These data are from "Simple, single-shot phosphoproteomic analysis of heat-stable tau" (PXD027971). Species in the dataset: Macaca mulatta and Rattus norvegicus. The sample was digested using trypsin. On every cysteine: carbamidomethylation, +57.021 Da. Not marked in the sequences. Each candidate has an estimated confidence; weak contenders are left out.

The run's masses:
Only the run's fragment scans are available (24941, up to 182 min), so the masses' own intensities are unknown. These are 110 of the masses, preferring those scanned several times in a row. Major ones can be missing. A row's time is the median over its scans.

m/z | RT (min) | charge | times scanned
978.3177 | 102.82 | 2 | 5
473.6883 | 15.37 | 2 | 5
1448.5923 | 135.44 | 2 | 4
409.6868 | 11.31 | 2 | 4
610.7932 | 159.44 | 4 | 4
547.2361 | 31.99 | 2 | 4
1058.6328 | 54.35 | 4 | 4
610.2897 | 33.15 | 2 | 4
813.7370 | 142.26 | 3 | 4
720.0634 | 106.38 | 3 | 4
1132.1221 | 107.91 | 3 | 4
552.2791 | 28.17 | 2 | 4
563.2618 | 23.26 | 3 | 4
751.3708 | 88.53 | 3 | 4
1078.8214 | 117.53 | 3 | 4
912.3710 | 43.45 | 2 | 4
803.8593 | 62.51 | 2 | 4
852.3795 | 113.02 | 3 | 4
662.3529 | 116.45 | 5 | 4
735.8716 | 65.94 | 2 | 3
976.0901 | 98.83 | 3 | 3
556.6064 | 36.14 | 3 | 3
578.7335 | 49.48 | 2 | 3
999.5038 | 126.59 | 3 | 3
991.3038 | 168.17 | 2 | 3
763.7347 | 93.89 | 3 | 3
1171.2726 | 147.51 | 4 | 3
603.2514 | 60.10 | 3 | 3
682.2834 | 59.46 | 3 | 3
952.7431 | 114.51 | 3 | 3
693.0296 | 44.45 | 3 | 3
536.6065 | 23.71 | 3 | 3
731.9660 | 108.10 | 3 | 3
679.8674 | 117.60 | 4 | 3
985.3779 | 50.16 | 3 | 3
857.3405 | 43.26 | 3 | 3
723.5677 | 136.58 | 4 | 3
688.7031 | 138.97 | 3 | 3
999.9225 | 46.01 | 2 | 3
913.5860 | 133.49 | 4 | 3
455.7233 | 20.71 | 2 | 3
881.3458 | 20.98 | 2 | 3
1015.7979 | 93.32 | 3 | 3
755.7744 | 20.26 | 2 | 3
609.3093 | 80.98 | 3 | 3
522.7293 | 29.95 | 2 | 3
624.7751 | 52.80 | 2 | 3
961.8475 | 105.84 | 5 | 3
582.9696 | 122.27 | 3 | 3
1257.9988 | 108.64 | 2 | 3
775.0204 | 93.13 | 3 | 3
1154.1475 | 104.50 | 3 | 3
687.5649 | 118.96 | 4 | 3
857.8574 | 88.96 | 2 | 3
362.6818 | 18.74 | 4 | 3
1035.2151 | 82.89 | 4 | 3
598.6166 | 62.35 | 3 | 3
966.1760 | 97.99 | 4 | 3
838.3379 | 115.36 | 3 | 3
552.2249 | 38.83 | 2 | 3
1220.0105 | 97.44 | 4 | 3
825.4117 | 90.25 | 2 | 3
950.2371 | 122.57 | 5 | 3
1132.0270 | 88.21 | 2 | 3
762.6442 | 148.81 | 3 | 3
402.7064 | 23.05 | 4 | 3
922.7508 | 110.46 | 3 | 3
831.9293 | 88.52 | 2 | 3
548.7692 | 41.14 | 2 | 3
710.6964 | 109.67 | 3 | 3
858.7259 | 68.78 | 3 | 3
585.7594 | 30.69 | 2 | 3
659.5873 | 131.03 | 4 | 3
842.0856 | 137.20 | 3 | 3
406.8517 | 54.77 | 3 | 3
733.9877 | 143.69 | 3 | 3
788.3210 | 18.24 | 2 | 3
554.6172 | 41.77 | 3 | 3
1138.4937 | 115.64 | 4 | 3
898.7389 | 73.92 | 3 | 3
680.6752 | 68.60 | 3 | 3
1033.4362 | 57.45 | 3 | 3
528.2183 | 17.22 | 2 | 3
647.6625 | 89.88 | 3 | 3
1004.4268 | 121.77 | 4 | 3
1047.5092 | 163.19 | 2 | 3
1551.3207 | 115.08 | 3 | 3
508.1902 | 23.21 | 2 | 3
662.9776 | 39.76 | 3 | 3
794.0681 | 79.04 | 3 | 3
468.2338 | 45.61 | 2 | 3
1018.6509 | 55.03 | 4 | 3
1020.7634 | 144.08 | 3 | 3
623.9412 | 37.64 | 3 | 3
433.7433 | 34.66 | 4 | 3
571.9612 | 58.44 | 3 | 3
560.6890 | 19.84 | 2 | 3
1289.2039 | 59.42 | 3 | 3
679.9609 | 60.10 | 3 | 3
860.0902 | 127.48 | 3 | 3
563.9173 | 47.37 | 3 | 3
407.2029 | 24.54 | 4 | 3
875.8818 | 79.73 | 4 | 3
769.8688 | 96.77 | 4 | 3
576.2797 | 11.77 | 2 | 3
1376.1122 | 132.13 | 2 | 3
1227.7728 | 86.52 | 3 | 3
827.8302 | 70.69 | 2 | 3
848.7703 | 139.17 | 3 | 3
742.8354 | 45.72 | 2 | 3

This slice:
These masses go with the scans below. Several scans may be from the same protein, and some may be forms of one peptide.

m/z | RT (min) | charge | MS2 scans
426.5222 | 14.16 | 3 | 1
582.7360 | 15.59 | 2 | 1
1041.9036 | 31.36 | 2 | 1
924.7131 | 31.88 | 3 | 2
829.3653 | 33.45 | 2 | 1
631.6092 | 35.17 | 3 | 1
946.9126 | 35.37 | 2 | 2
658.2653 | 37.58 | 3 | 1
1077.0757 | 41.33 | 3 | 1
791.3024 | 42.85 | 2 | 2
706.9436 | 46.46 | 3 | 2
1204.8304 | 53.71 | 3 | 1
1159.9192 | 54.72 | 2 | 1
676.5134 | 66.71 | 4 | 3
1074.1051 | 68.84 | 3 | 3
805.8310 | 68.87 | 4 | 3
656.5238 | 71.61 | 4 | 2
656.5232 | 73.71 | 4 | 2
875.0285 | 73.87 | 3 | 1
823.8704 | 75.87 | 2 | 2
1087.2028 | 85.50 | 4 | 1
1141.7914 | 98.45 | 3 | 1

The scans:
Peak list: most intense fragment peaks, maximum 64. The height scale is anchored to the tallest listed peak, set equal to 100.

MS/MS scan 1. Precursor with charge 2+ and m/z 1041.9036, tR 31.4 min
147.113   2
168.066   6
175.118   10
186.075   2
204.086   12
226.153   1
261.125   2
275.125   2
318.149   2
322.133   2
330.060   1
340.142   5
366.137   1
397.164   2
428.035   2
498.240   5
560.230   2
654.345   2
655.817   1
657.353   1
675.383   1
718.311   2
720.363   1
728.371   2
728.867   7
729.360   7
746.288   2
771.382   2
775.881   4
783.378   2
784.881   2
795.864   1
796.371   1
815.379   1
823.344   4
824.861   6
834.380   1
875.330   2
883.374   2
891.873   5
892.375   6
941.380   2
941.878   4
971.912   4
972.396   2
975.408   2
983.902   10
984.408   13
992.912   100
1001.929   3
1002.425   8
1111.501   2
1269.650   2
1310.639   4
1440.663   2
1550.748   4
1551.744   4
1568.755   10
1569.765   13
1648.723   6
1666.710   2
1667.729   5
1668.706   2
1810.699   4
Fragment matches: 175.118: y_1 +R; 498.240: y_4 +GHE; 654.345: y_5 +R; 783.378: y_6 +E; 340.142: b_3 +MAH; 397.164: b_4 +G; 560.230: b_5 +Y; 746.288: b_7 +GE; 875.330: b_8 +E; 823.344: y_14-98(2+); 891.873: y_15-98(2+); 322.133: b_3-18; 1810.699: b_16-98; 992.912: p-98(2+); 892.375: y_15-98(2+) M+1
Interpretation: MAHGYGEES[+79.9663]EEERGHER
P(correct): 0.99
From: Secretogranin-1 (CHGB, A0A5F8A667)

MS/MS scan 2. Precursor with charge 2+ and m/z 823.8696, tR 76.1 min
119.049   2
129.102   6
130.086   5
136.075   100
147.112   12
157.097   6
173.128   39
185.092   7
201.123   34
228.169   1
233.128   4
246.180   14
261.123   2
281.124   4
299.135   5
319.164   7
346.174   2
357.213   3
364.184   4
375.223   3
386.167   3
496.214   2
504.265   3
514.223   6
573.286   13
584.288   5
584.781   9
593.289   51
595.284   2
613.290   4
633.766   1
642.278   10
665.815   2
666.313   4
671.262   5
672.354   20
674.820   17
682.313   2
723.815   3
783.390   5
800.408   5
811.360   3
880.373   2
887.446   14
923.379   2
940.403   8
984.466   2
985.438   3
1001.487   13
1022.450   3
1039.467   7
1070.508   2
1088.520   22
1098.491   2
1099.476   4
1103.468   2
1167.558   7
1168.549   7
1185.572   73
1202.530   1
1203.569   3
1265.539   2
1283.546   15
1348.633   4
Fragment matches: 147.112: y_1 +K; 246.180: y_2 +V; 375.223: y_3 +E; 504.265: y_4 +E; 671.262: y_5 +S[+79.9663]; 1283.546: y_11; 642.278: y_11(2+); 723.815: y_12(2+) +Y; 201.123: b_2 +SL; 364.184: b_3 +Y; 129.102: y_1-18; 130.086: y_1-17; 228.169: y_2-18; 357.213: y_3-18; 573.286: y_5-98; 672.354: y_6-98; 800.408: y_7-98; 880.373: y_7-18; 887.446: y_8-98; 1001.487: y_9-98; 1088.520: y_10-98; 1185.572: y_11-98; 1265.539: y_11-18; 593.289: y_11-98(2+); 633.766: y_11-17(2+); 1348.633: y_12-98; 674.820: y_12-98(2+); 346.174: b_3-18; 173.128: a_2; 157.097: internal PS-28; 185.092: internal PS; 233.128: internal YP-28; 261.123: internal YP; 281.124: internal PSN-18; 299.135: internal PSN; 386.167: internal PSNS; 514.223: internal PSNSQ; 613.290: internal PSNSQV; 136.075: immonium Y
Interpretation: SLYPSNSQVS[+79.9663]EEVK
P(correct): 0.99
From: Secretogranin-1 (CHGB, A0A5F8A667)

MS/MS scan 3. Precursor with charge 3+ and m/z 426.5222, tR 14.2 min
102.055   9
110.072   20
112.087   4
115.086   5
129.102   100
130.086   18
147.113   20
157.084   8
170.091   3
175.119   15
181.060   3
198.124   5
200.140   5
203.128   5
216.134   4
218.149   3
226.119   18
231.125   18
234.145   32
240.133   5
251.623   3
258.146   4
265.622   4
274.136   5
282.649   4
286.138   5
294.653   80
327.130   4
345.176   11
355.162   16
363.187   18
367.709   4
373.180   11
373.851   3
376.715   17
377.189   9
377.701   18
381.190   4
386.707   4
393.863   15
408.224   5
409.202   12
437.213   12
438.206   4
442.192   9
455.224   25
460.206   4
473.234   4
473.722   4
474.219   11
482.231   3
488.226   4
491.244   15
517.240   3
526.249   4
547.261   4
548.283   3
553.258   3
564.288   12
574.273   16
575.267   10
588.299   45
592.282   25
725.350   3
Fragment matches: 147.113: y_1 +K; 234.145: y_2 +S; 363.187: y_3 +E; 491.244: y_4 +Q; 588.299: y_5 +P; 294.653: y_5(2+); 725.350: y_6 +H; 129.102: y_1-18; 130.086: y_1-17; 216.134: y_2-18; 345.176: y_3-18; 473.234: y_4-18; 474.219: y_4-17; 286.138: y_5-17(2+); 327.130: b_3-98; 455.224: b_4-98; 592.282: b_5-98; 409.202: b_7-98(2+); 473.722: b_8-98(2+); 517.240: b_9-98(2+); 393.863: p-98(3+); 198.124: internal PQ-28; 226.119: internal PQ; 240.133: internal EK-18; 258.146: internal EK; 355.162: internal PQE; 442.192: internal PQES; 102.055: immonium E; 110.072: immonium H
Interpretation: S[+79.9663]QEKHPQESK
P(correct): 0.99
From: Secretogranin-1 (CHGB, A0A5F8A667)

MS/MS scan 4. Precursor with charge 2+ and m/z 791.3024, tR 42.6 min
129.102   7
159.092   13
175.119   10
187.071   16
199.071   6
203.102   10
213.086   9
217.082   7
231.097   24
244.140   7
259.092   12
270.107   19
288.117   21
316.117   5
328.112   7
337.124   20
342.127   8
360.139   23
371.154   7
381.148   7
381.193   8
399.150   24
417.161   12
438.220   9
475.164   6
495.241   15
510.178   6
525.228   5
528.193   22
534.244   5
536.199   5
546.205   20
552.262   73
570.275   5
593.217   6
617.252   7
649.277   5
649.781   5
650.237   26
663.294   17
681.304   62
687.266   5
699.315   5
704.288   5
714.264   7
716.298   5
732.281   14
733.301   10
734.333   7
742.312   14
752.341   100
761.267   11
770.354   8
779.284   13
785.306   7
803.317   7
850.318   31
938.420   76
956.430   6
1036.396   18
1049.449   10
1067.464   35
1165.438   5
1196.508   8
Fragment matches: 175.119: y_1 +R; 536.199: y_4 +GHS[+79.9663]; 593.217: y_5 +G; 650.237: y_6 +G; 779.284: y_7 +E; 850.318: y_8 +A; 1036.396: y_9 +W; 1165.438: y_10 +E; 187.071: b_2 +AD; 288.117: b_3 +T; 417.161: b_4 +E; 546.205: b_5 +E; 732.281: b_6 +W; 803.317: b_7 +A; 244.140: y_2-98; 438.220: y_4-98; 495.241: y_5-98; 552.262: y_6-98; 681.304: y_7-98; 761.267: y_7-18; 752.341: y_8-98; 938.420: y_9-98; 1067.464: y_10-98; 1196.508: y_11-98; 649.277: y_12-98(2+); 270.107: b_3-18; 399.150: b_4-18; 528.193: b_5-18; 714.264: b_6-18; 785.306: b_7-18; 704.288: a_6; 742.312: p-98(2+); 199.071: internal DT-18; 203.102: internal TE-28; 213.086: internal TE-18; 217.082: internal DT; 231.097: internal TE; 259.092: internal EE; 342.127: internal TEE-18; 360.139: internal TEE; 475.164: internal DTEE; 159.092: immonium W; 649.781: y_12-98(2+) M+1
Interpretation: ADTEEWAEGGGHS[+79.9663]R
P(correct): 0.99
From: Secretogranin-1 (CHGB, A0A5F8A667)

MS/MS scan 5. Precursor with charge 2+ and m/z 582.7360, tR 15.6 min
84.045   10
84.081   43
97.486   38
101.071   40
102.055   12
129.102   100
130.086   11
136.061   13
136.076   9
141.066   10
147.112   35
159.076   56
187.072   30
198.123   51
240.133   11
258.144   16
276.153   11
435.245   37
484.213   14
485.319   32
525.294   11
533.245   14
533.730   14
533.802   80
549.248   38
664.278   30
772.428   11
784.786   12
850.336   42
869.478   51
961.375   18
Fragment matches: 147.112: y_1 +K; 276.153: y_2 +E; 549.248: y_5 +GSE; 664.278: y_6 +D; 850.336: y_8 +GE; 187.072: b_2 +GE; 129.102: y_1-18; 130.086: y_1-17; 258.144: y_2-18; 961.375: y_9-17; 159.076: a_2; 84.045: immonium E-18; 84.081: immonium K-17; 101.071: immonium Q; 102.055: immonium E
Interpretation: GEQGEDGSEEK
P(correct): 0.99
From: Secretogranin-1 (CHGB, A0A5F8A667)

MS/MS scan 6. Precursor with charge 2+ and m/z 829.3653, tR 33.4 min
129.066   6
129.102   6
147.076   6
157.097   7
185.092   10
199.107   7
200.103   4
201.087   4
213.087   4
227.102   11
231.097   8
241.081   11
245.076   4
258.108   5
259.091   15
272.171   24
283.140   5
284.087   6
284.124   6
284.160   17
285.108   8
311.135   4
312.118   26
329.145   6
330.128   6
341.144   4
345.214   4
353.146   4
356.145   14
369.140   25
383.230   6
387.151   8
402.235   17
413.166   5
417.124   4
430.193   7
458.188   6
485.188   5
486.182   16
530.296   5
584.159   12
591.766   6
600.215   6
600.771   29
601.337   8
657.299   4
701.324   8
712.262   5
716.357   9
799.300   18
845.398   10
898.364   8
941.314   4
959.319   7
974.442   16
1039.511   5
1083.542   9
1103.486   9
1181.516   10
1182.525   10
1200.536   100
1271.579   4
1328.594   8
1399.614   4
Fragment matches: 345.214: y_3 +PTK; 402.235: y_4 +G; 530.296: y_5 +Q; 716.357: y_7 +DA; 845.398: y_8 +E; 974.442: y_9 +E; 1103.486: y_10 +E; 1200.536: y_11 +P; 600.771: y_11(2+); 1271.579: y_12 +A; 1328.594: y_13 +G; 259.091: b_2 +EE; 330.128: b_3 +A; 387.151: b_4 +G; 458.188: b_5 +A; 129.102: y_1-18; 1182.525: y_11-18; 591.766: y_11-18(2+); 241.081: b_2-18; 312.118: b_3-18; 369.140: b_4-18; 231.097: a_2; 430.193: a_5; 129.066: internal AG; 199.107: internal PT; 200.103: internal AQ; 201.087: internal EA; 227.102: internal PE; 245.076: internal ED; 258.108: internal EAG; 283.140: internal QGP; 329.145: internal EAGA; 356.145: internal PEE; 485.188: internal PEEE; 600.215: internal PEEED
Interpretation: EEAGAPEEEDAQGPTK
P(correct): 0.99
From: Secretogranin-1 (CHGB, A0A5F8A667)

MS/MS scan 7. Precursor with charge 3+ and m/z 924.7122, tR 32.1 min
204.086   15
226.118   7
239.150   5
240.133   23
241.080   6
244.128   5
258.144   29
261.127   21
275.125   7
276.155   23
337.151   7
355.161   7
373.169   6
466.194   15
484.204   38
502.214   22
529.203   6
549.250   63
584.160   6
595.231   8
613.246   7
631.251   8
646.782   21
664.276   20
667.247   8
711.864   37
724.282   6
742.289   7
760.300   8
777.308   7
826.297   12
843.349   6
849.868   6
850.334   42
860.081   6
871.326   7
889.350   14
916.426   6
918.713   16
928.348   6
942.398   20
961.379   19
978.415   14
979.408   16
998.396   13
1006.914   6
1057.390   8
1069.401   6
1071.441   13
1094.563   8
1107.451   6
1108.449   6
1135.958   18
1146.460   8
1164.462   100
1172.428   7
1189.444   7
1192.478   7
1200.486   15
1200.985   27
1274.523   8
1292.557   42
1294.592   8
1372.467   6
Relative to scan 5, this peptide measures about 1607.66 Da heavier. Shared peaks include that scan's y_2, y_5, y_6 and y_8.
Fragment matches: 276.155: y_2 +EK; 549.250: y_5 +GSE; 275.125: y_5(2+); 664.276: y_6 +D; 850.334: y_8 +GE; 1107.451: y_10 +EQ; 1164.462: y_11 +G; 1292.557: y_12 +K; 646.782: y_12(2+); 942.398: y_17(2+); 1006.914: y_18(2+) +E; 1071.441: y_19(2+) +E; 1135.958: y_20(2+) +E; 1200.486: y_21(2+) +E; 843.349: y_22(3+) +K; 373.169: b_3 +EDK; 502.214: b_4 +E; 631.251: b_5 +E; 760.300: b_6 +E; 889.350: b_7 +E; 1189.444: b_10 +GEN; 595.231: b_10(2+); 258.144: y_2-18; 961.379: y_9-17; 1146.460: y_11-18; 998.396: y_18-17(2+); 355.161: b_3-18; 484.204: b_4-18; 613.246: b_5-18; 742.289: b_6-18; 871.326: b_7-18; 928.348: b_8-18; 1057.390: b_9-18; 529.203: b_9-18(2+); 1172.428: b_10-17; 918.713: p-18(3+); 244.128: internal DK; 1108.449: y_10 M+1; 1200.985: y_21(2+) M+1
Interpretation: EDKEEEEGENYQKGEQGEDGSEEK
P(correct): 0.99
From: Secretogranin-1 (CHGB, A0A5F8A667)

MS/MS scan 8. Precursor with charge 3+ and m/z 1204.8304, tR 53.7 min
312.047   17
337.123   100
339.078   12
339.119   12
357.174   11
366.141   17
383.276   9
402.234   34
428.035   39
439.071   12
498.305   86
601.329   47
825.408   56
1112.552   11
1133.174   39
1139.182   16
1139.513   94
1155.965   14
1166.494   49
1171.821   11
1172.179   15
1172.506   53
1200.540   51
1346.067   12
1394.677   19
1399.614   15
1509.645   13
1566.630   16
Fragment matches: 402.234: y_4; 601.329: y_6 +AQ; 1200.540: y_11; 383.276: b_3 +LLR; 498.305: b_4 +D; 825.408: b_7 +PDD
Interpretation: LLRDPDDAS[+79.9663]EAHGSS[+79.9663]SREEAGAPEEEDAQGPTK as its M+1 isotope
P(correct): 0.10
Next best: LLRDPDDAS[+79.9663]EAHGSSS[+79.9663]REEAGAPEEEDAQGPTK as its M+1 isotope (confidence 0.10); LLRDPDDAS[+79.9663]EAHGS[+79.9663]SSREEAGAPEEEDAQGPTK as its M+1 isotope (confidence 0.10); LLRDPDDASEAHGS[+79.9663]S[+79.9663]SREEAGAPEEEDAQGPTK as its M+1 isotope (confidence 0.10)
Positional isomers that this scan does not fully resolve.
From: Secretogranin-1 (CHGB, A0A5F8A667), if the peptide is right

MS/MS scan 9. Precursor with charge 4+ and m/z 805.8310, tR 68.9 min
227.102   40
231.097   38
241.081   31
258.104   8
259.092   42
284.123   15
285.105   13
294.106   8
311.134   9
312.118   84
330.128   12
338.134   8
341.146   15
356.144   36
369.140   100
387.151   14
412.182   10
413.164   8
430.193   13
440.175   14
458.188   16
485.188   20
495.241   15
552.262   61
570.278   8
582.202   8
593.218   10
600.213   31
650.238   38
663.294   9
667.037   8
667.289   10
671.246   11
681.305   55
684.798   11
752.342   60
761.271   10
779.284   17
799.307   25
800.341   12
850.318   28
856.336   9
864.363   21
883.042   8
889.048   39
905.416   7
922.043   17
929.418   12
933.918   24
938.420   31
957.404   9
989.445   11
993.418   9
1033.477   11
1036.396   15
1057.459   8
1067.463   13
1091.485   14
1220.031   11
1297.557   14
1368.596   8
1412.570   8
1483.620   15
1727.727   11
Compared with scan 4, the neutral mass is about 1638.70 Da heavier. Recurring here: scan 4's y_5, y_6, y_7, y_8 and y_9.
Fragment matches: 593.218: y_5; 650.238: y_6 +G; 779.284: y_7 +E; 850.318: y_8 +A; 1036.396: y_9 +W; 259.092: b_2 +EE; 330.128: b_3 +A; 387.151: b_4 +G; 458.188: b_5 +A; 495.241: y_5-98; 552.262: y_6-98; 681.305: y_7-98; 761.271: y_7-18; 752.342: y_8-98; 938.420: y_9-98; 1067.463: y_10-98; 1297.557: y_12-98; 1412.570: y_13-98; 1483.620: y_14-98; 905.416: y_17-98(2+); 933.918: y_18-98(2+); 1220.031: y_23-98(2+); 1368.596: y_26-98(2+); 241.081: b_2-18; 312.118: b_3-18; 369.140: b_4-18; 440.175: b_5-18; 231.097: a_2; 430.193: a_5; 227.102: internal PE; 338.134: internal PEE-18; 356.144: internal PEE; 485.188: internal PEEE; 600.213: internal PEEED; 671.246: internal PEEEDA
Interpretation: EEAGAPEEEDAQGPTKADTEEWAEGGGHS[+79.9663]R
P(correct): 0.99
From: Secretogranin-1 (CHGB, A0A5F8A667)

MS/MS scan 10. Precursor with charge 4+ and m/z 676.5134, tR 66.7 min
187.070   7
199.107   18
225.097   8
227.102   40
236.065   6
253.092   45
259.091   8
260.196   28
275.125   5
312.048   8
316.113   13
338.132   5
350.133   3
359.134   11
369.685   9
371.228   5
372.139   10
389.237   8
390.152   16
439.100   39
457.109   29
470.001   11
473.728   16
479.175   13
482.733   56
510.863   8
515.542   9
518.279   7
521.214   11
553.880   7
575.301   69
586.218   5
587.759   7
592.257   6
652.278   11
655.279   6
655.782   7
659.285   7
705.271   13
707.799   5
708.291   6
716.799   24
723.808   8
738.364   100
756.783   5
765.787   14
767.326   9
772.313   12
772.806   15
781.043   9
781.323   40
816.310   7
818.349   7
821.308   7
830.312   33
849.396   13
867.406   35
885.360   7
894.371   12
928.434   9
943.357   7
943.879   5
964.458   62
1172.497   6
Fragment matches: 260.196: y_2 +IK; 389.237: y_3 +E; 518.279: y_4 +E; 575.301: y_5 +G; 738.364: y_6 +Y; 369.685: y_6(2+); 867.406: y_7 +E; 964.458: y_8 +P; 482.733: y_8(2+); 253.092: b_2 +DH; 390.152: b_3 +H; 371.228: y_3-18; 849.396: y_7-18; 473.728: y_8-18(2+); 756.783: b_12-98(2+); 821.308: b_13-98(2+); 225.097: a_2; 187.070: internal GE; 199.107: internal EP-28; 227.102: internal EP; 259.091: internal EE; 275.125: internal HH; 316.113: internal GEE; 350.133: internal EYG; 479.175: internal EYGE; 705.271: internal PEYGEE
Interpretation: DHHS[+79.9663]THYRAS[+79.9663]EEEPEYGEEIK
P(correct): 0.35
Next best: DHHST[+79.9663]HYRAS[+79.9663]EEEPEYGEEIK (confidence 0.15); DHHSTHY[+79.9663]RAS[+79.9663]EEEPEYGEEIK (confidence 0.15); DHHS[+79.9663]THY[+79.9663]RASEEEPEYGEEIK (confidence 0.15)
Positional isomers that this scan does not fully resolve.
From: Secretogranin-1 (CHGB, A0A5F8A667), if the peptide is right

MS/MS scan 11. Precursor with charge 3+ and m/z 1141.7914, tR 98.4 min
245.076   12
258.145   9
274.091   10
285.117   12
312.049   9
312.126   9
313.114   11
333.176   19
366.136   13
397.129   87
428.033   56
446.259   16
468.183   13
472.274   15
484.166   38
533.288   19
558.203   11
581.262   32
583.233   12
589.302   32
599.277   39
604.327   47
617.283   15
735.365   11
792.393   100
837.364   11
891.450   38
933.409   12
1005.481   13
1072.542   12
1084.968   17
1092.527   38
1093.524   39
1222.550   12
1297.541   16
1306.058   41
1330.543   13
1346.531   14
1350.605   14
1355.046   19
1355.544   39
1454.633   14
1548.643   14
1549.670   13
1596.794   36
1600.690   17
Fragment matches: 333.176: y_3 +GEK; 446.259: y_4 +L; 533.288: y_5 +S; 604.327: y_6 +A; 735.365: y_7 +M; 792.393: y_8 +G; 891.450: y_9 +V; 1005.481: y_10 +N; 1092.527: y_11 +S; 1350.605: y_13 +EE; 617.283: b_7; 258.145: y_2-18; 285.117: b_3-18; 599.277: b_7-18; 1549.670: b_16-98; 1093.524: y_11 M+1
Interpretation: SSQGGSLPSEENGHS[+79.9663]LEES[+79.9663]EESNVGMASLGEK as its M+1 isotope
P(correct): 0.25
Next best: SSQGGSLPS[+79.9663]EEN[+0.9840]GHS[+79.9663]LEESEESNVGMASLGEK (confidence 0.20); SSQGGSLPS[+79.9663]EENGHSLEES[+79.9663]EESNVGMASLGEK as its M+1 isotope (confidence 0.20); SSQGGSLPS[+79.9663]EENGHS[+79.9663]LEESEESNVGMASLGEK as its M+1 isotope (confidence 0.10)
From: Secretogranin-1 (CHGB, A0A5F8A667), if the peptide is right

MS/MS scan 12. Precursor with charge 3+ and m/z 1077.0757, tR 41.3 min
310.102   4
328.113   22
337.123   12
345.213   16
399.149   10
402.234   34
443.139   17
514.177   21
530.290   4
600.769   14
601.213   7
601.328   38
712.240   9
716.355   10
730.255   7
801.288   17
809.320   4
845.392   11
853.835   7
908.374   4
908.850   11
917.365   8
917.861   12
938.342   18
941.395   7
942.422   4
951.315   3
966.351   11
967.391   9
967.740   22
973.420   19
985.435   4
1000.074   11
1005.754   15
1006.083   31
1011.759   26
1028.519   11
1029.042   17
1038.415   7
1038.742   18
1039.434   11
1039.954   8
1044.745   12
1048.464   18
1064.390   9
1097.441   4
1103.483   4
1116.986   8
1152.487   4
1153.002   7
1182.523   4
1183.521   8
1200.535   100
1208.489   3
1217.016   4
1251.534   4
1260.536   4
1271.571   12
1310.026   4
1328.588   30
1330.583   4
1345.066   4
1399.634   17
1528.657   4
Fragment matches: 345.213: y_3 +PTK; 402.234: y_4 +G; 530.290: y_5 +Q; 601.328: y_6 +A; 716.355: y_7 +D; 845.392: y_8 +E; 1103.483: y_10 +EE; 1200.535: y_11 +P; 600.769: y_11(2+); 1271.571: y_12 +A; 1328.588: y_13 +G; 1399.634: y_14 +A; 1528.657: y_15 +E; 328.113: b_3 +DPD; 443.139: b_4 +D; 514.177: b_5 +A; 601.213: b_6 +S; 730.255: b_7 +E; 801.288: b_8 +A; 938.342: b_9 +H; 951.315: b_17(2+); 1182.523: y_11-18; 1183.521: y_11-17; 942.422: y_18-17(2+); 985.435: y_19-98(2+); 1097.441: y_21-98(2+); 1345.066: y_26-98(2+); 310.102: b_3-18; 712.240: b_7-18; 1064.390: b_11-98; 966.351: b_19-98(2+); 399.149: internal PDDA
Interpretation: DPDDASEAHGS[+79.9663]S[+79.9663]SREEAGAPEEEDAQGPTK
P(correct): 0.45
Next best: DPDDASEAHGS[+79.9663]SS[+79.9663]REEAGAPEEEDAQGPTK (confidence 0.45); DPDDASEAHGSS[+79.9663]S[+79.9663]REEAGAPEEEDAQGPTK (confidence 0.05)
Positional isomers that this scan does not fully resolve.
From: Secretogranin-1 (CHGB, A0A5F8A667)

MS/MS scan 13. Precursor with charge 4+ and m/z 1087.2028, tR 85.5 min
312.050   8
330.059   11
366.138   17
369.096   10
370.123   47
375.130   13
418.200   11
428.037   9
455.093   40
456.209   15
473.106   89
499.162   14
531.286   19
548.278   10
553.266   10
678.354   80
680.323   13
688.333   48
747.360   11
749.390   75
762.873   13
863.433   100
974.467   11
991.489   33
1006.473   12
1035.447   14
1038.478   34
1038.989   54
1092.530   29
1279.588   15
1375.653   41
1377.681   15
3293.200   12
Fragment matches: 418.200: y_3 +NER; 531.286: y_4 +L; 678.354: y_5 +F; 749.390: y_6 +A; 863.433: y_7 +N; 991.489: y_8 +Q; 1092.530: y_9 +T; 1375.653: y_12 +PGE; 688.333: y_12(2+); 974.467: y_8-17; 370.123: b_3-18; 499.162: b_4-18
Interpretation: EEEEGENYQKGEQGEDGS[+79.9663]EEKHLEEPGETQNAFLNER as its M+1 isotope
P(correct): 0.40
Next best: EEEEGENY[+79.9663]QKGEQGEDGSEEKHLEEPGETQNAFLNER as its M+1 isotope (confidence 0.15)
Positional isomers that this scan does not fully resolve.
From: Secretogranin-1 (CHGB, A0A5F8A667), if the peptide is right

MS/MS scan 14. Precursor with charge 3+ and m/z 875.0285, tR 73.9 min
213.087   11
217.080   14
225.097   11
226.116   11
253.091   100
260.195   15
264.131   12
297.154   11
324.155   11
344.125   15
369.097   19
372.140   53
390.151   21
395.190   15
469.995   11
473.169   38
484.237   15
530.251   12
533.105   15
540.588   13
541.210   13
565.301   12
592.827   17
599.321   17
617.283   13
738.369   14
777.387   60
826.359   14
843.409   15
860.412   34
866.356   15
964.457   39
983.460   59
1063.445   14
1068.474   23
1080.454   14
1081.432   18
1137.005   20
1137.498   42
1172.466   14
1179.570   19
Fragment matches: 260.195: y_2 +IK; 738.369: y_6; 964.457: y_8 +PE; 253.091: b_2 +DH; 390.151: b_3 +H; 1068.474: y_18-98(2+); 1137.005: y_19-98(2+); 372.140: b_3-18; 225.097: a_2; 1137.498: y_19-98(2+) M+1
Interpretation: DHHSTHYRAS[+79.9663]EEEPEYGEEIK
P(correct): 0.40
Next best: DHHS[+79.9663]THYRASEEEPEYGEEIK (confidence 0.35); DHHST[+79.9663]HYRASEEEPEYGEEIK (confidence 0.15)
Positional isomers that this scan does not fully resolve.
From: Secretogranin-1 (CHGB, A0A5F8A667)

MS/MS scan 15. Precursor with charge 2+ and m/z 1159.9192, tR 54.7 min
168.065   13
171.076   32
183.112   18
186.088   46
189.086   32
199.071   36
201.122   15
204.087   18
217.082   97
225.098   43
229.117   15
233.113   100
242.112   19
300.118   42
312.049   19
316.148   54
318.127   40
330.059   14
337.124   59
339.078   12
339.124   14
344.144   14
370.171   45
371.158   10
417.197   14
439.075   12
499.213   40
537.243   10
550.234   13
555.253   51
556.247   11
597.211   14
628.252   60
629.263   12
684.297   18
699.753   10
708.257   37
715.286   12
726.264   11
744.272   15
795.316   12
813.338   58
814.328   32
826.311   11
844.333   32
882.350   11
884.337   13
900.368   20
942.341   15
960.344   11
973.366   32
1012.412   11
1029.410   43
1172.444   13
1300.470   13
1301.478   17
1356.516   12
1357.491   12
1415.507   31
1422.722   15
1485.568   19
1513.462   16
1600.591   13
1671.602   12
Fragment matches: 233.113: y_2 +VD; 550.234: y_5 +TSE; 186.088: b_2 +GQ; 555.253: b_6; 684.297: b_7 +E; 813.338: b_8 +E; 900.368: b_9 +S; 1029.410: b_10 +E; 344.144: y_3-18; 537.243: b_6-18; 882.350: b_9-18; 1356.516: b_13-98; 1485.568: b_14-98; 1600.591: b_15-98; 242.112: internal PGS; 300.118: internal TSE-18; 316.148: internal SEV; 318.127: internal TSE; 370.171: internal QPGS; 417.197: internal TSEV; 499.213: internal PGSQE
Interpretation: GQPGSQEESEES[+79.9663]EEDATSEVD
P(correct): 0.98
From: Secretogranin-1 (CHGB, A0A5F8A667)

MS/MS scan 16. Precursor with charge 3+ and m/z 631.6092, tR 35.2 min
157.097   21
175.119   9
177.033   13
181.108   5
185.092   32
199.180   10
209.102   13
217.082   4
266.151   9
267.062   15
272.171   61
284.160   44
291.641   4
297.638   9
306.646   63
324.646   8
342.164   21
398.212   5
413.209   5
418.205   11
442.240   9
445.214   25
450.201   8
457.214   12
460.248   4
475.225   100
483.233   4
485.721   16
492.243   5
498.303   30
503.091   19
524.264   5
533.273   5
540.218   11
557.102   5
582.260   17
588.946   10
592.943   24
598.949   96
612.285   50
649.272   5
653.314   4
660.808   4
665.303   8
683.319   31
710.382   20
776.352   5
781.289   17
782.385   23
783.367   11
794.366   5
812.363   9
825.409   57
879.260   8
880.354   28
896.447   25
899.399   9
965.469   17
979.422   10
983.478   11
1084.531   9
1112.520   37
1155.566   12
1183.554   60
Fragment matches: 175.119: y_1 +R; 781.289: y_7; 498.303: b_4; 710.382: b_6 +PD; 825.409: b_7 +D; 413.209: b_7(2+); 896.447: b_8 +A; 983.478: b_9 +S; 492.243: b_9(2+); 1112.520: b_10 +E; 1183.554: b_11 +A; 660.808: b_12(2+) +H; 776.352: b_15(2+) +GSS; 418.205: y_4-98; 475.225: y_5-98; 612.285: y_6-98; 306.646: y_6-98(2+); 683.319: y_7-98; 342.164: y_7-98(2+); 812.363: y_8-98; 899.399: y_9-98; 450.201: y_9-98(2+); 485.721: y_10-98(2+); 649.272: y_13-98(2+); 965.469: b_9-18; 483.233: b_9-18(2+); 199.180: a_2; 1084.531: a_10; 1155.566: a_11; 598.949: p-98(3+); 181.108: internal AH-28; 209.102: internal AH; 217.082: internal SE
Interpretation: LLRDPDDASEAHGSSS[+79.9663]R
P(correct): 0.50
Next best: LLRDPDDASEAHGS[+79.9663]SSR (confidence 0.30); LLRDPDDASEAHGSS[+79.9663]SR (confidence 0.20)
Positional isomers that this scan does not fully resolve.
From: Secretogranin-1 (CHGB, A0A5F8A667)

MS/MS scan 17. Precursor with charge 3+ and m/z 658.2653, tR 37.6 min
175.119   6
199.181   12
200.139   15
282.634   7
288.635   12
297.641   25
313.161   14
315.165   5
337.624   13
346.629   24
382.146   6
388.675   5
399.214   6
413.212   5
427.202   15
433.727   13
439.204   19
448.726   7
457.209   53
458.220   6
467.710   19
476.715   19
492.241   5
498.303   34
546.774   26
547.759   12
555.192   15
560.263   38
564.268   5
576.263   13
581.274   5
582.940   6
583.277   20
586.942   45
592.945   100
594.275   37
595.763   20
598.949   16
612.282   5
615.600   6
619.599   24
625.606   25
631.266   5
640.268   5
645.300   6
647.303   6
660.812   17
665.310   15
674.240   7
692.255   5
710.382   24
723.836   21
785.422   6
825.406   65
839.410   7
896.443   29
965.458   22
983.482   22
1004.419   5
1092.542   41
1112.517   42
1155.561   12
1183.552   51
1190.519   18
Fragment matches: 175.119: y_1 +R; 498.303: b_4; 710.382: b_6 +PD; 825.406: b_7 +D; 413.212: b_7(2+); 896.443: b_8 +A; 448.726: b_8(2+); 983.482: b_9 +S; 492.241: b_9(2+); 1112.517: b_10 +E; 1183.552: b_11 +A; 660.812: b_12(2+) +H; 555.192: y_5-98; 692.255: y_6-98; 346.629: y_6-98(2+); 382.146: y_7-98(2+); 965.458: b_9-18; 547.759: b_10-18(2+); 583.277: b_11-18(2+); 723.836: b_14-98(2+); 199.181: a_2; 1155.561: a_11; 625.606: p-98(3+)
Interpretation: LLRDPDDASEAHGS[+79.9663]S[+79.9663]SR
P(correct): 0.50
Next best: LLRDPDDASEAHGS[+79.9663]SS[+79.9663]R (confidence 0.35); LLRDPDDASEAHGSS[+79.9663]S[+79.9663]R (confidence 0.15)
Positional isomers that this scan does not fully resolve.
From: Secretogranin-1 (CHGB, A0A5F8A667)

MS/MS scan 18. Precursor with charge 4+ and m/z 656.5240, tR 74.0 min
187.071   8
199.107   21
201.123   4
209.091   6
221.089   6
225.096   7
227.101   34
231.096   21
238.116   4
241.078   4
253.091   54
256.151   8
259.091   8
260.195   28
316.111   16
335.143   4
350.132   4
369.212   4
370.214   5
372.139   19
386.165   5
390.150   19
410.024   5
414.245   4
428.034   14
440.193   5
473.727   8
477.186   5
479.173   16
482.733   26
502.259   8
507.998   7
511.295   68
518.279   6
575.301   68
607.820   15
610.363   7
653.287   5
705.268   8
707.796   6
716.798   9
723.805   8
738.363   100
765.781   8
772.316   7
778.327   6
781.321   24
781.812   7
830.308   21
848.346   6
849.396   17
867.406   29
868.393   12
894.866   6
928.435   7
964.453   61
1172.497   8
Fragment matches: 260.195: y_2 +IK; 518.279: y_4 +EE; 575.301: y_5 +G; 738.363: y_6 +Y; 867.406: y_7 +E; 964.453: y_8 +P; 482.733: y_8(2+); 253.091: b_2 +DH; 390.150: b_3 +H; 477.186: b_4 +S; 765.781: b_12(2+); 830.308: b_13(2+) +E; 849.396: y_7-18; 473.727: y_8-18(2+); 372.139: b_3-18; 716.798: b_12-98(2+); 781.321: b_13-98(2+); 225.096: a_2; 187.071: internal GE; 199.107: internal EP-28; 209.091: internal EP-18; 221.089: internal YG; 227.101: internal EP; 231.096: internal EE-28; 241.078: internal EE-18; 259.091: internal EE; 316.111: internal GEE; 350.132: internal EYG; 479.173: internal EYGE; 705.268: internal PEYGEE
Interpretation: DHHSTHYRAS[+79.9663]EEEPEYGEEIK
P(correct): 0.55
Next best: DHHST[+79.9663]HYRASEEEPEYGEEIK (confidence 0.25); DHHS[+79.9663]THYRASEEEPEYGEEIK (confidence 0.15)
Positional isomers that this scan does not fully resolve.
From: Secretogranin-1 (CHGB, A0A5F8A667)

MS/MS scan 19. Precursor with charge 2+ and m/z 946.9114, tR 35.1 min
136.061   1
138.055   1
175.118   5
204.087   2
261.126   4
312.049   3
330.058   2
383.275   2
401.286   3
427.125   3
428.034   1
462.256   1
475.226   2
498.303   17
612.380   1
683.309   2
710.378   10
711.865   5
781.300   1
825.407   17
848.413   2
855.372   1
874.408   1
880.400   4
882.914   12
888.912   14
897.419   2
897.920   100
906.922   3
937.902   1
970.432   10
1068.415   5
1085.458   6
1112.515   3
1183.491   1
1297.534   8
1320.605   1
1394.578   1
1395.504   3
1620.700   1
Fragment matches: 175.118: y_1 +R; 781.300: y_7; 1068.415: y_10 +ASE; 1395.504: y_13 +PDD; 383.275: b_3 +LLR; 498.303: b_4 +D; 710.378: b_6 +PD; 825.407: b_7 +D; 1112.515: b_10 +ASE; 1320.605: b_12 +AH; 475.226: y_5-98; 683.309: y_7-98; 970.432: y_10-98; 1085.458: y_11-98; 1297.534: y_13-98; 1620.700: b_16-98; 897.920: p-98(2+); 937.902: p-18(2+)
Interpretation: LLRDPDDASEAHGS[+79.9663]SSR
P(correct): 0.35
Next best: LLRDPDDASEAHGSSS[+79.9663]R (confidence 0.30); LLRDPDDASEAHGSS[+79.9663]SR (confidence 0.25)
Positional isomers that this scan does not fully resolve.
From: Secretogranin-1 (CHGB, A0A5F8A667)

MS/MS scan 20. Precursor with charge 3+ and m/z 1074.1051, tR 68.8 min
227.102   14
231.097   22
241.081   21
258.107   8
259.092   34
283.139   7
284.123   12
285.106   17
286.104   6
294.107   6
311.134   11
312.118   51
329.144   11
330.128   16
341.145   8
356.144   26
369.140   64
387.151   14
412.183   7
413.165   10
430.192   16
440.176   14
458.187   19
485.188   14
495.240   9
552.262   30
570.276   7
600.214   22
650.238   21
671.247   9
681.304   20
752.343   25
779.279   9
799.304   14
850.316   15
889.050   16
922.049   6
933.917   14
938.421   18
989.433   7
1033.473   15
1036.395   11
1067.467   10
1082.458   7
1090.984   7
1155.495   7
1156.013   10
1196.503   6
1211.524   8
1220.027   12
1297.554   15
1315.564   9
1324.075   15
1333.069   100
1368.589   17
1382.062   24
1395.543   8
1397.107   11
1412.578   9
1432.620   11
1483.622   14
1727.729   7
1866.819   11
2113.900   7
The same neutral mass as scan 9, in a different charge state and at about the same time. Recurring here: that scan's b_2, b_3, b_4, b_5, y_6, y_7, y_8 and y_9.
Fragment matches: 650.238: y_6; 779.279: y_7 +E; 850.316: y_8 +A; 1036.395: y_9 +W; 1395.543: y_12 +TEE; 1082.458: y_20(2+); 1382.062: y_25(2+); 259.092: b_2 +EE; 330.128: b_3 +A; 387.151: b_4 +G; 458.187: b_5 +A; 495.240: y_5-98; 552.262: y_6-98; 681.304: y_7-98; 752.343: y_8-98; 938.421: y_9-98; 1067.467: y_10-98; 1196.503: y_11-98; 1297.554: y_12-98; 1412.578: y_13-98; 1483.622: y_14-98; 1866.819: y_18-98; 933.917: y_18-98(2+); 1033.473: y_20-98(2+); 1090.984: y_21-98(2+); 1155.495: y_22-98(2+); 1220.027: y_23-98(2+); 1333.069: y_25-98(2+); 1368.589: y_26-98(2+); 1397.107: y_27-98(2+); 1432.620: y_28-98(2+); 241.081: b_2-18; 312.118: b_3-18; 369.140: b_4-18; 440.176: b_5-18; 231.097: a_2; 430.192: a_5; 227.102: internal PE; 258.107: internal EAG; 283.139: internal QGP; 329.144: internal EAGA; 356.144: internal PEE; 485.188: internal PEEE; 600.214: internal PEEED; 671.247: internal PEEEDA
Interpretation: EEAGAPEEEDAQGPTKADTEEWAEGGGHS[+79.9663]R
P(correct): 0.99
From: Secretogranin-1 (CHGB, A0A5F8A667)

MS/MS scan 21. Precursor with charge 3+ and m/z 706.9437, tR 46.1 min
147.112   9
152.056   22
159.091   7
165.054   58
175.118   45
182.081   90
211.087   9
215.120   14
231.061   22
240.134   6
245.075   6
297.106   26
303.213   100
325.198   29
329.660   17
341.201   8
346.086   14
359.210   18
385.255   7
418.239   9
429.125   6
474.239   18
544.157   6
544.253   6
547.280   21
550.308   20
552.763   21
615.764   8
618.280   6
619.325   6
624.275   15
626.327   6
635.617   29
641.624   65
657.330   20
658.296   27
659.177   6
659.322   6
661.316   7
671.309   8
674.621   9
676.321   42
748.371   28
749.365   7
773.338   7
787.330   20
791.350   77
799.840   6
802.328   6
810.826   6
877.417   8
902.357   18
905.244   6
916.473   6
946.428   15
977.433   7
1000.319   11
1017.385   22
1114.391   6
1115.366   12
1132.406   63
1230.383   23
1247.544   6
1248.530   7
Fragment matches: 175.118: y_1 +R; 303.213: y_2 +K; 418.239: y_3 +D; 547.280: y_4 +E; 676.321: y_5 +E; 791.350: y_6 +D; 977.433: y_7 +W; 325.198: b_3 +APR; 550.308: b_5 +PQ; 329.660: y_5-18(2+); 773.338: y_6-18; 619.325: b_6-98; 748.371: b_7-98; 877.417: b_8-98; 159.091: immonium W
Interpretation: APRPQS[+79.9663]EES[+79.9663]WDEEDKR
P(correct): 0.99
From: Secretogranin-1 (CHGB, A0A5F8A667)

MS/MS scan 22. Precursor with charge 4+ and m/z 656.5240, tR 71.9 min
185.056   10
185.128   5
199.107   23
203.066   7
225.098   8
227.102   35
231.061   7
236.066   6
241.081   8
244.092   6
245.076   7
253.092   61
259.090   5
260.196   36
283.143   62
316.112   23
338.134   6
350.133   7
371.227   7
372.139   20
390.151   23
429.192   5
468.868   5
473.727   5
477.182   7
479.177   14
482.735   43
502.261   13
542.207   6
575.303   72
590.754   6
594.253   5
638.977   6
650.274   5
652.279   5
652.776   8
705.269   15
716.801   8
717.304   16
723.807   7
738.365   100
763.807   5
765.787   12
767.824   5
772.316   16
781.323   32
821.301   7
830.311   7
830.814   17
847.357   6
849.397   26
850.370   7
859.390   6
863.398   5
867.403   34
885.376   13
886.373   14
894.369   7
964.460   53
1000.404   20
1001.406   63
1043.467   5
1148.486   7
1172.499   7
Fragment matches: 260.196: y_2 +IK; 575.303: y_5 +GEE; 738.365: y_6 +Y; 867.403: y_7 +E; 964.460: y_8 +P; 482.735: y_8(2+); 253.092: b_2 +DH; 390.151: b_3 +H; 477.182: b_4 +S; 765.787: b_12(2+); 830.311: b_13(2+) +E; 371.227: y_3-18; 849.397: y_7-18; 473.727: y_8-18(2+); 372.139: b_3-18; 716.801: b_12-98(2+); 781.323: b_13-98(2+); 821.301: b_13-18(2+); 894.369: b_15-98(2+); 225.098: a_2; 199.107: internal EP-28; 227.102: internal EP; 241.081: internal EE-18; 259.090: internal EE; 316.112: internal GEE; 350.133: internal EYG; 479.177: internal EYGE; 705.269: internal PEYGEE
Interpretation: DHHSTHYRAS[+79.9663]EEEPEYGEEIK
P(correct): 0.45
Next best: DHHST[+79.9663]HYRASEEEPEYGEEIK (confidence 0.35); DHHS[+79.9663]THYRASEEEPEYGEEIK (confidence 0.10)
Positional isomers that this scan does not fully resolve.
From: Secretogranin-1 (CHGB, A0A5F8A667)

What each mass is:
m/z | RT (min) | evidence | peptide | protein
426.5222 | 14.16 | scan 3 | S[+79.9663]QEKHPQESK | CHGB
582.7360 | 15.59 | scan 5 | GEQGEDGSEEK | CHGB
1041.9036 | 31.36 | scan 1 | MAHGYGEES[+79.9663]EEERGHER | CHGB
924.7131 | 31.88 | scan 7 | EDKEEEEGENYQKGEQGEDGSEEK | CHGB
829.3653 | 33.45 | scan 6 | EEAGAPEEEDAQGPTK | CHGB
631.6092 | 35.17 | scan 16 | LLRDPDDASEAHGSSS[+79.9663]R (site uncertain) | CHGB
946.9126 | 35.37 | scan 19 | LLRDPDDASEAHGS[+79.9663]SSR (site uncertain) | CHGB
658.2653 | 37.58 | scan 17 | LLRDPDDASEAHGS[+79.9663]S[+79.9663]SR (site uncertain) | CHGB
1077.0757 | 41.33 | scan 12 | DPDDASEAHGS[+79.9663]S[+79.9663]SREEAGAPEEEDAQGPTK (site uncertain) | CHGB
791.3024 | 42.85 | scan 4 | ADTEEWAEGGGHS[+79.9663]R | CHGB
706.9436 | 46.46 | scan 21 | APRPQS[+79.9663]EES[+79.9663]WDEEDKR | CHGB
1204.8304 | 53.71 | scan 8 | LLRDPDDAS[+79.9663]EAHGSS[+79.9663]SREEAGAPEEEDAQGPTK as its M+1 isotope (only a guess) | CHGB, if the peptide is right
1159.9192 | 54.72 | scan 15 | GQPGSQEESEES[+79.9663]EEDATSEVD | CHGB
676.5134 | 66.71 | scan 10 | DHHS[+79.9663]THYRAS[+79.9663]EEEPEYGEEIK (only a guess) | CHGB, if the peptide is right
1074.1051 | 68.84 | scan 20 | EEAGAPEEEDAQGPTKADTEEWAEGGGHS[+79.9663]R | CHGB
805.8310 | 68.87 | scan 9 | EEAGAPEEEDAQGPTKADTEEWAEGGGHS[+79.9663]R | CHGB
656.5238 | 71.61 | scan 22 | DHHSTHYRAS[+79.9663]EEEPEYGEEIK (site uncertain) | CHGB
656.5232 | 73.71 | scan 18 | DHHSTHYRAS[+79.9663]EEEPEYGEEIK (site uncertain) | CHGB
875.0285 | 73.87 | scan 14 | DHHSTHYRAS[+79.9663]EEEPEYGEEIK (site uncertain) | CHGB
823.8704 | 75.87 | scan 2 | SLYPSNSQVS[+79.9663]EEVK | CHGB
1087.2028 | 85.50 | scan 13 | EEEEGENYQKGEQGEDGS[+79.9663]EEKHLEEPGETQNAFLNER as its M+1 isotope (only a guess) | CHGB, if the peptide is right
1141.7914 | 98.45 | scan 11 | SSQGGSLPSEENGHS[+79.9663]LEES[+79.9663]EESNVGMASLGEK as its M+1 isotope (only a guess) | CHGB, if the peptide is right

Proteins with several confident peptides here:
- Scans 1, 2, 3, 4, 5, 6, 7, 9, 12, 14, 15, 16, 17, 18, 19, 20, 21 and 22: 13 peptides of Secretogranin-1 (CHGB, A0A5F8A667). These scans cover residues 138-184, 193-206, 216-239, 298-328, 379-399, 425-440 and 450-466 of its 730 residues. Scans 8, 10, 11 and 13 may belong here too.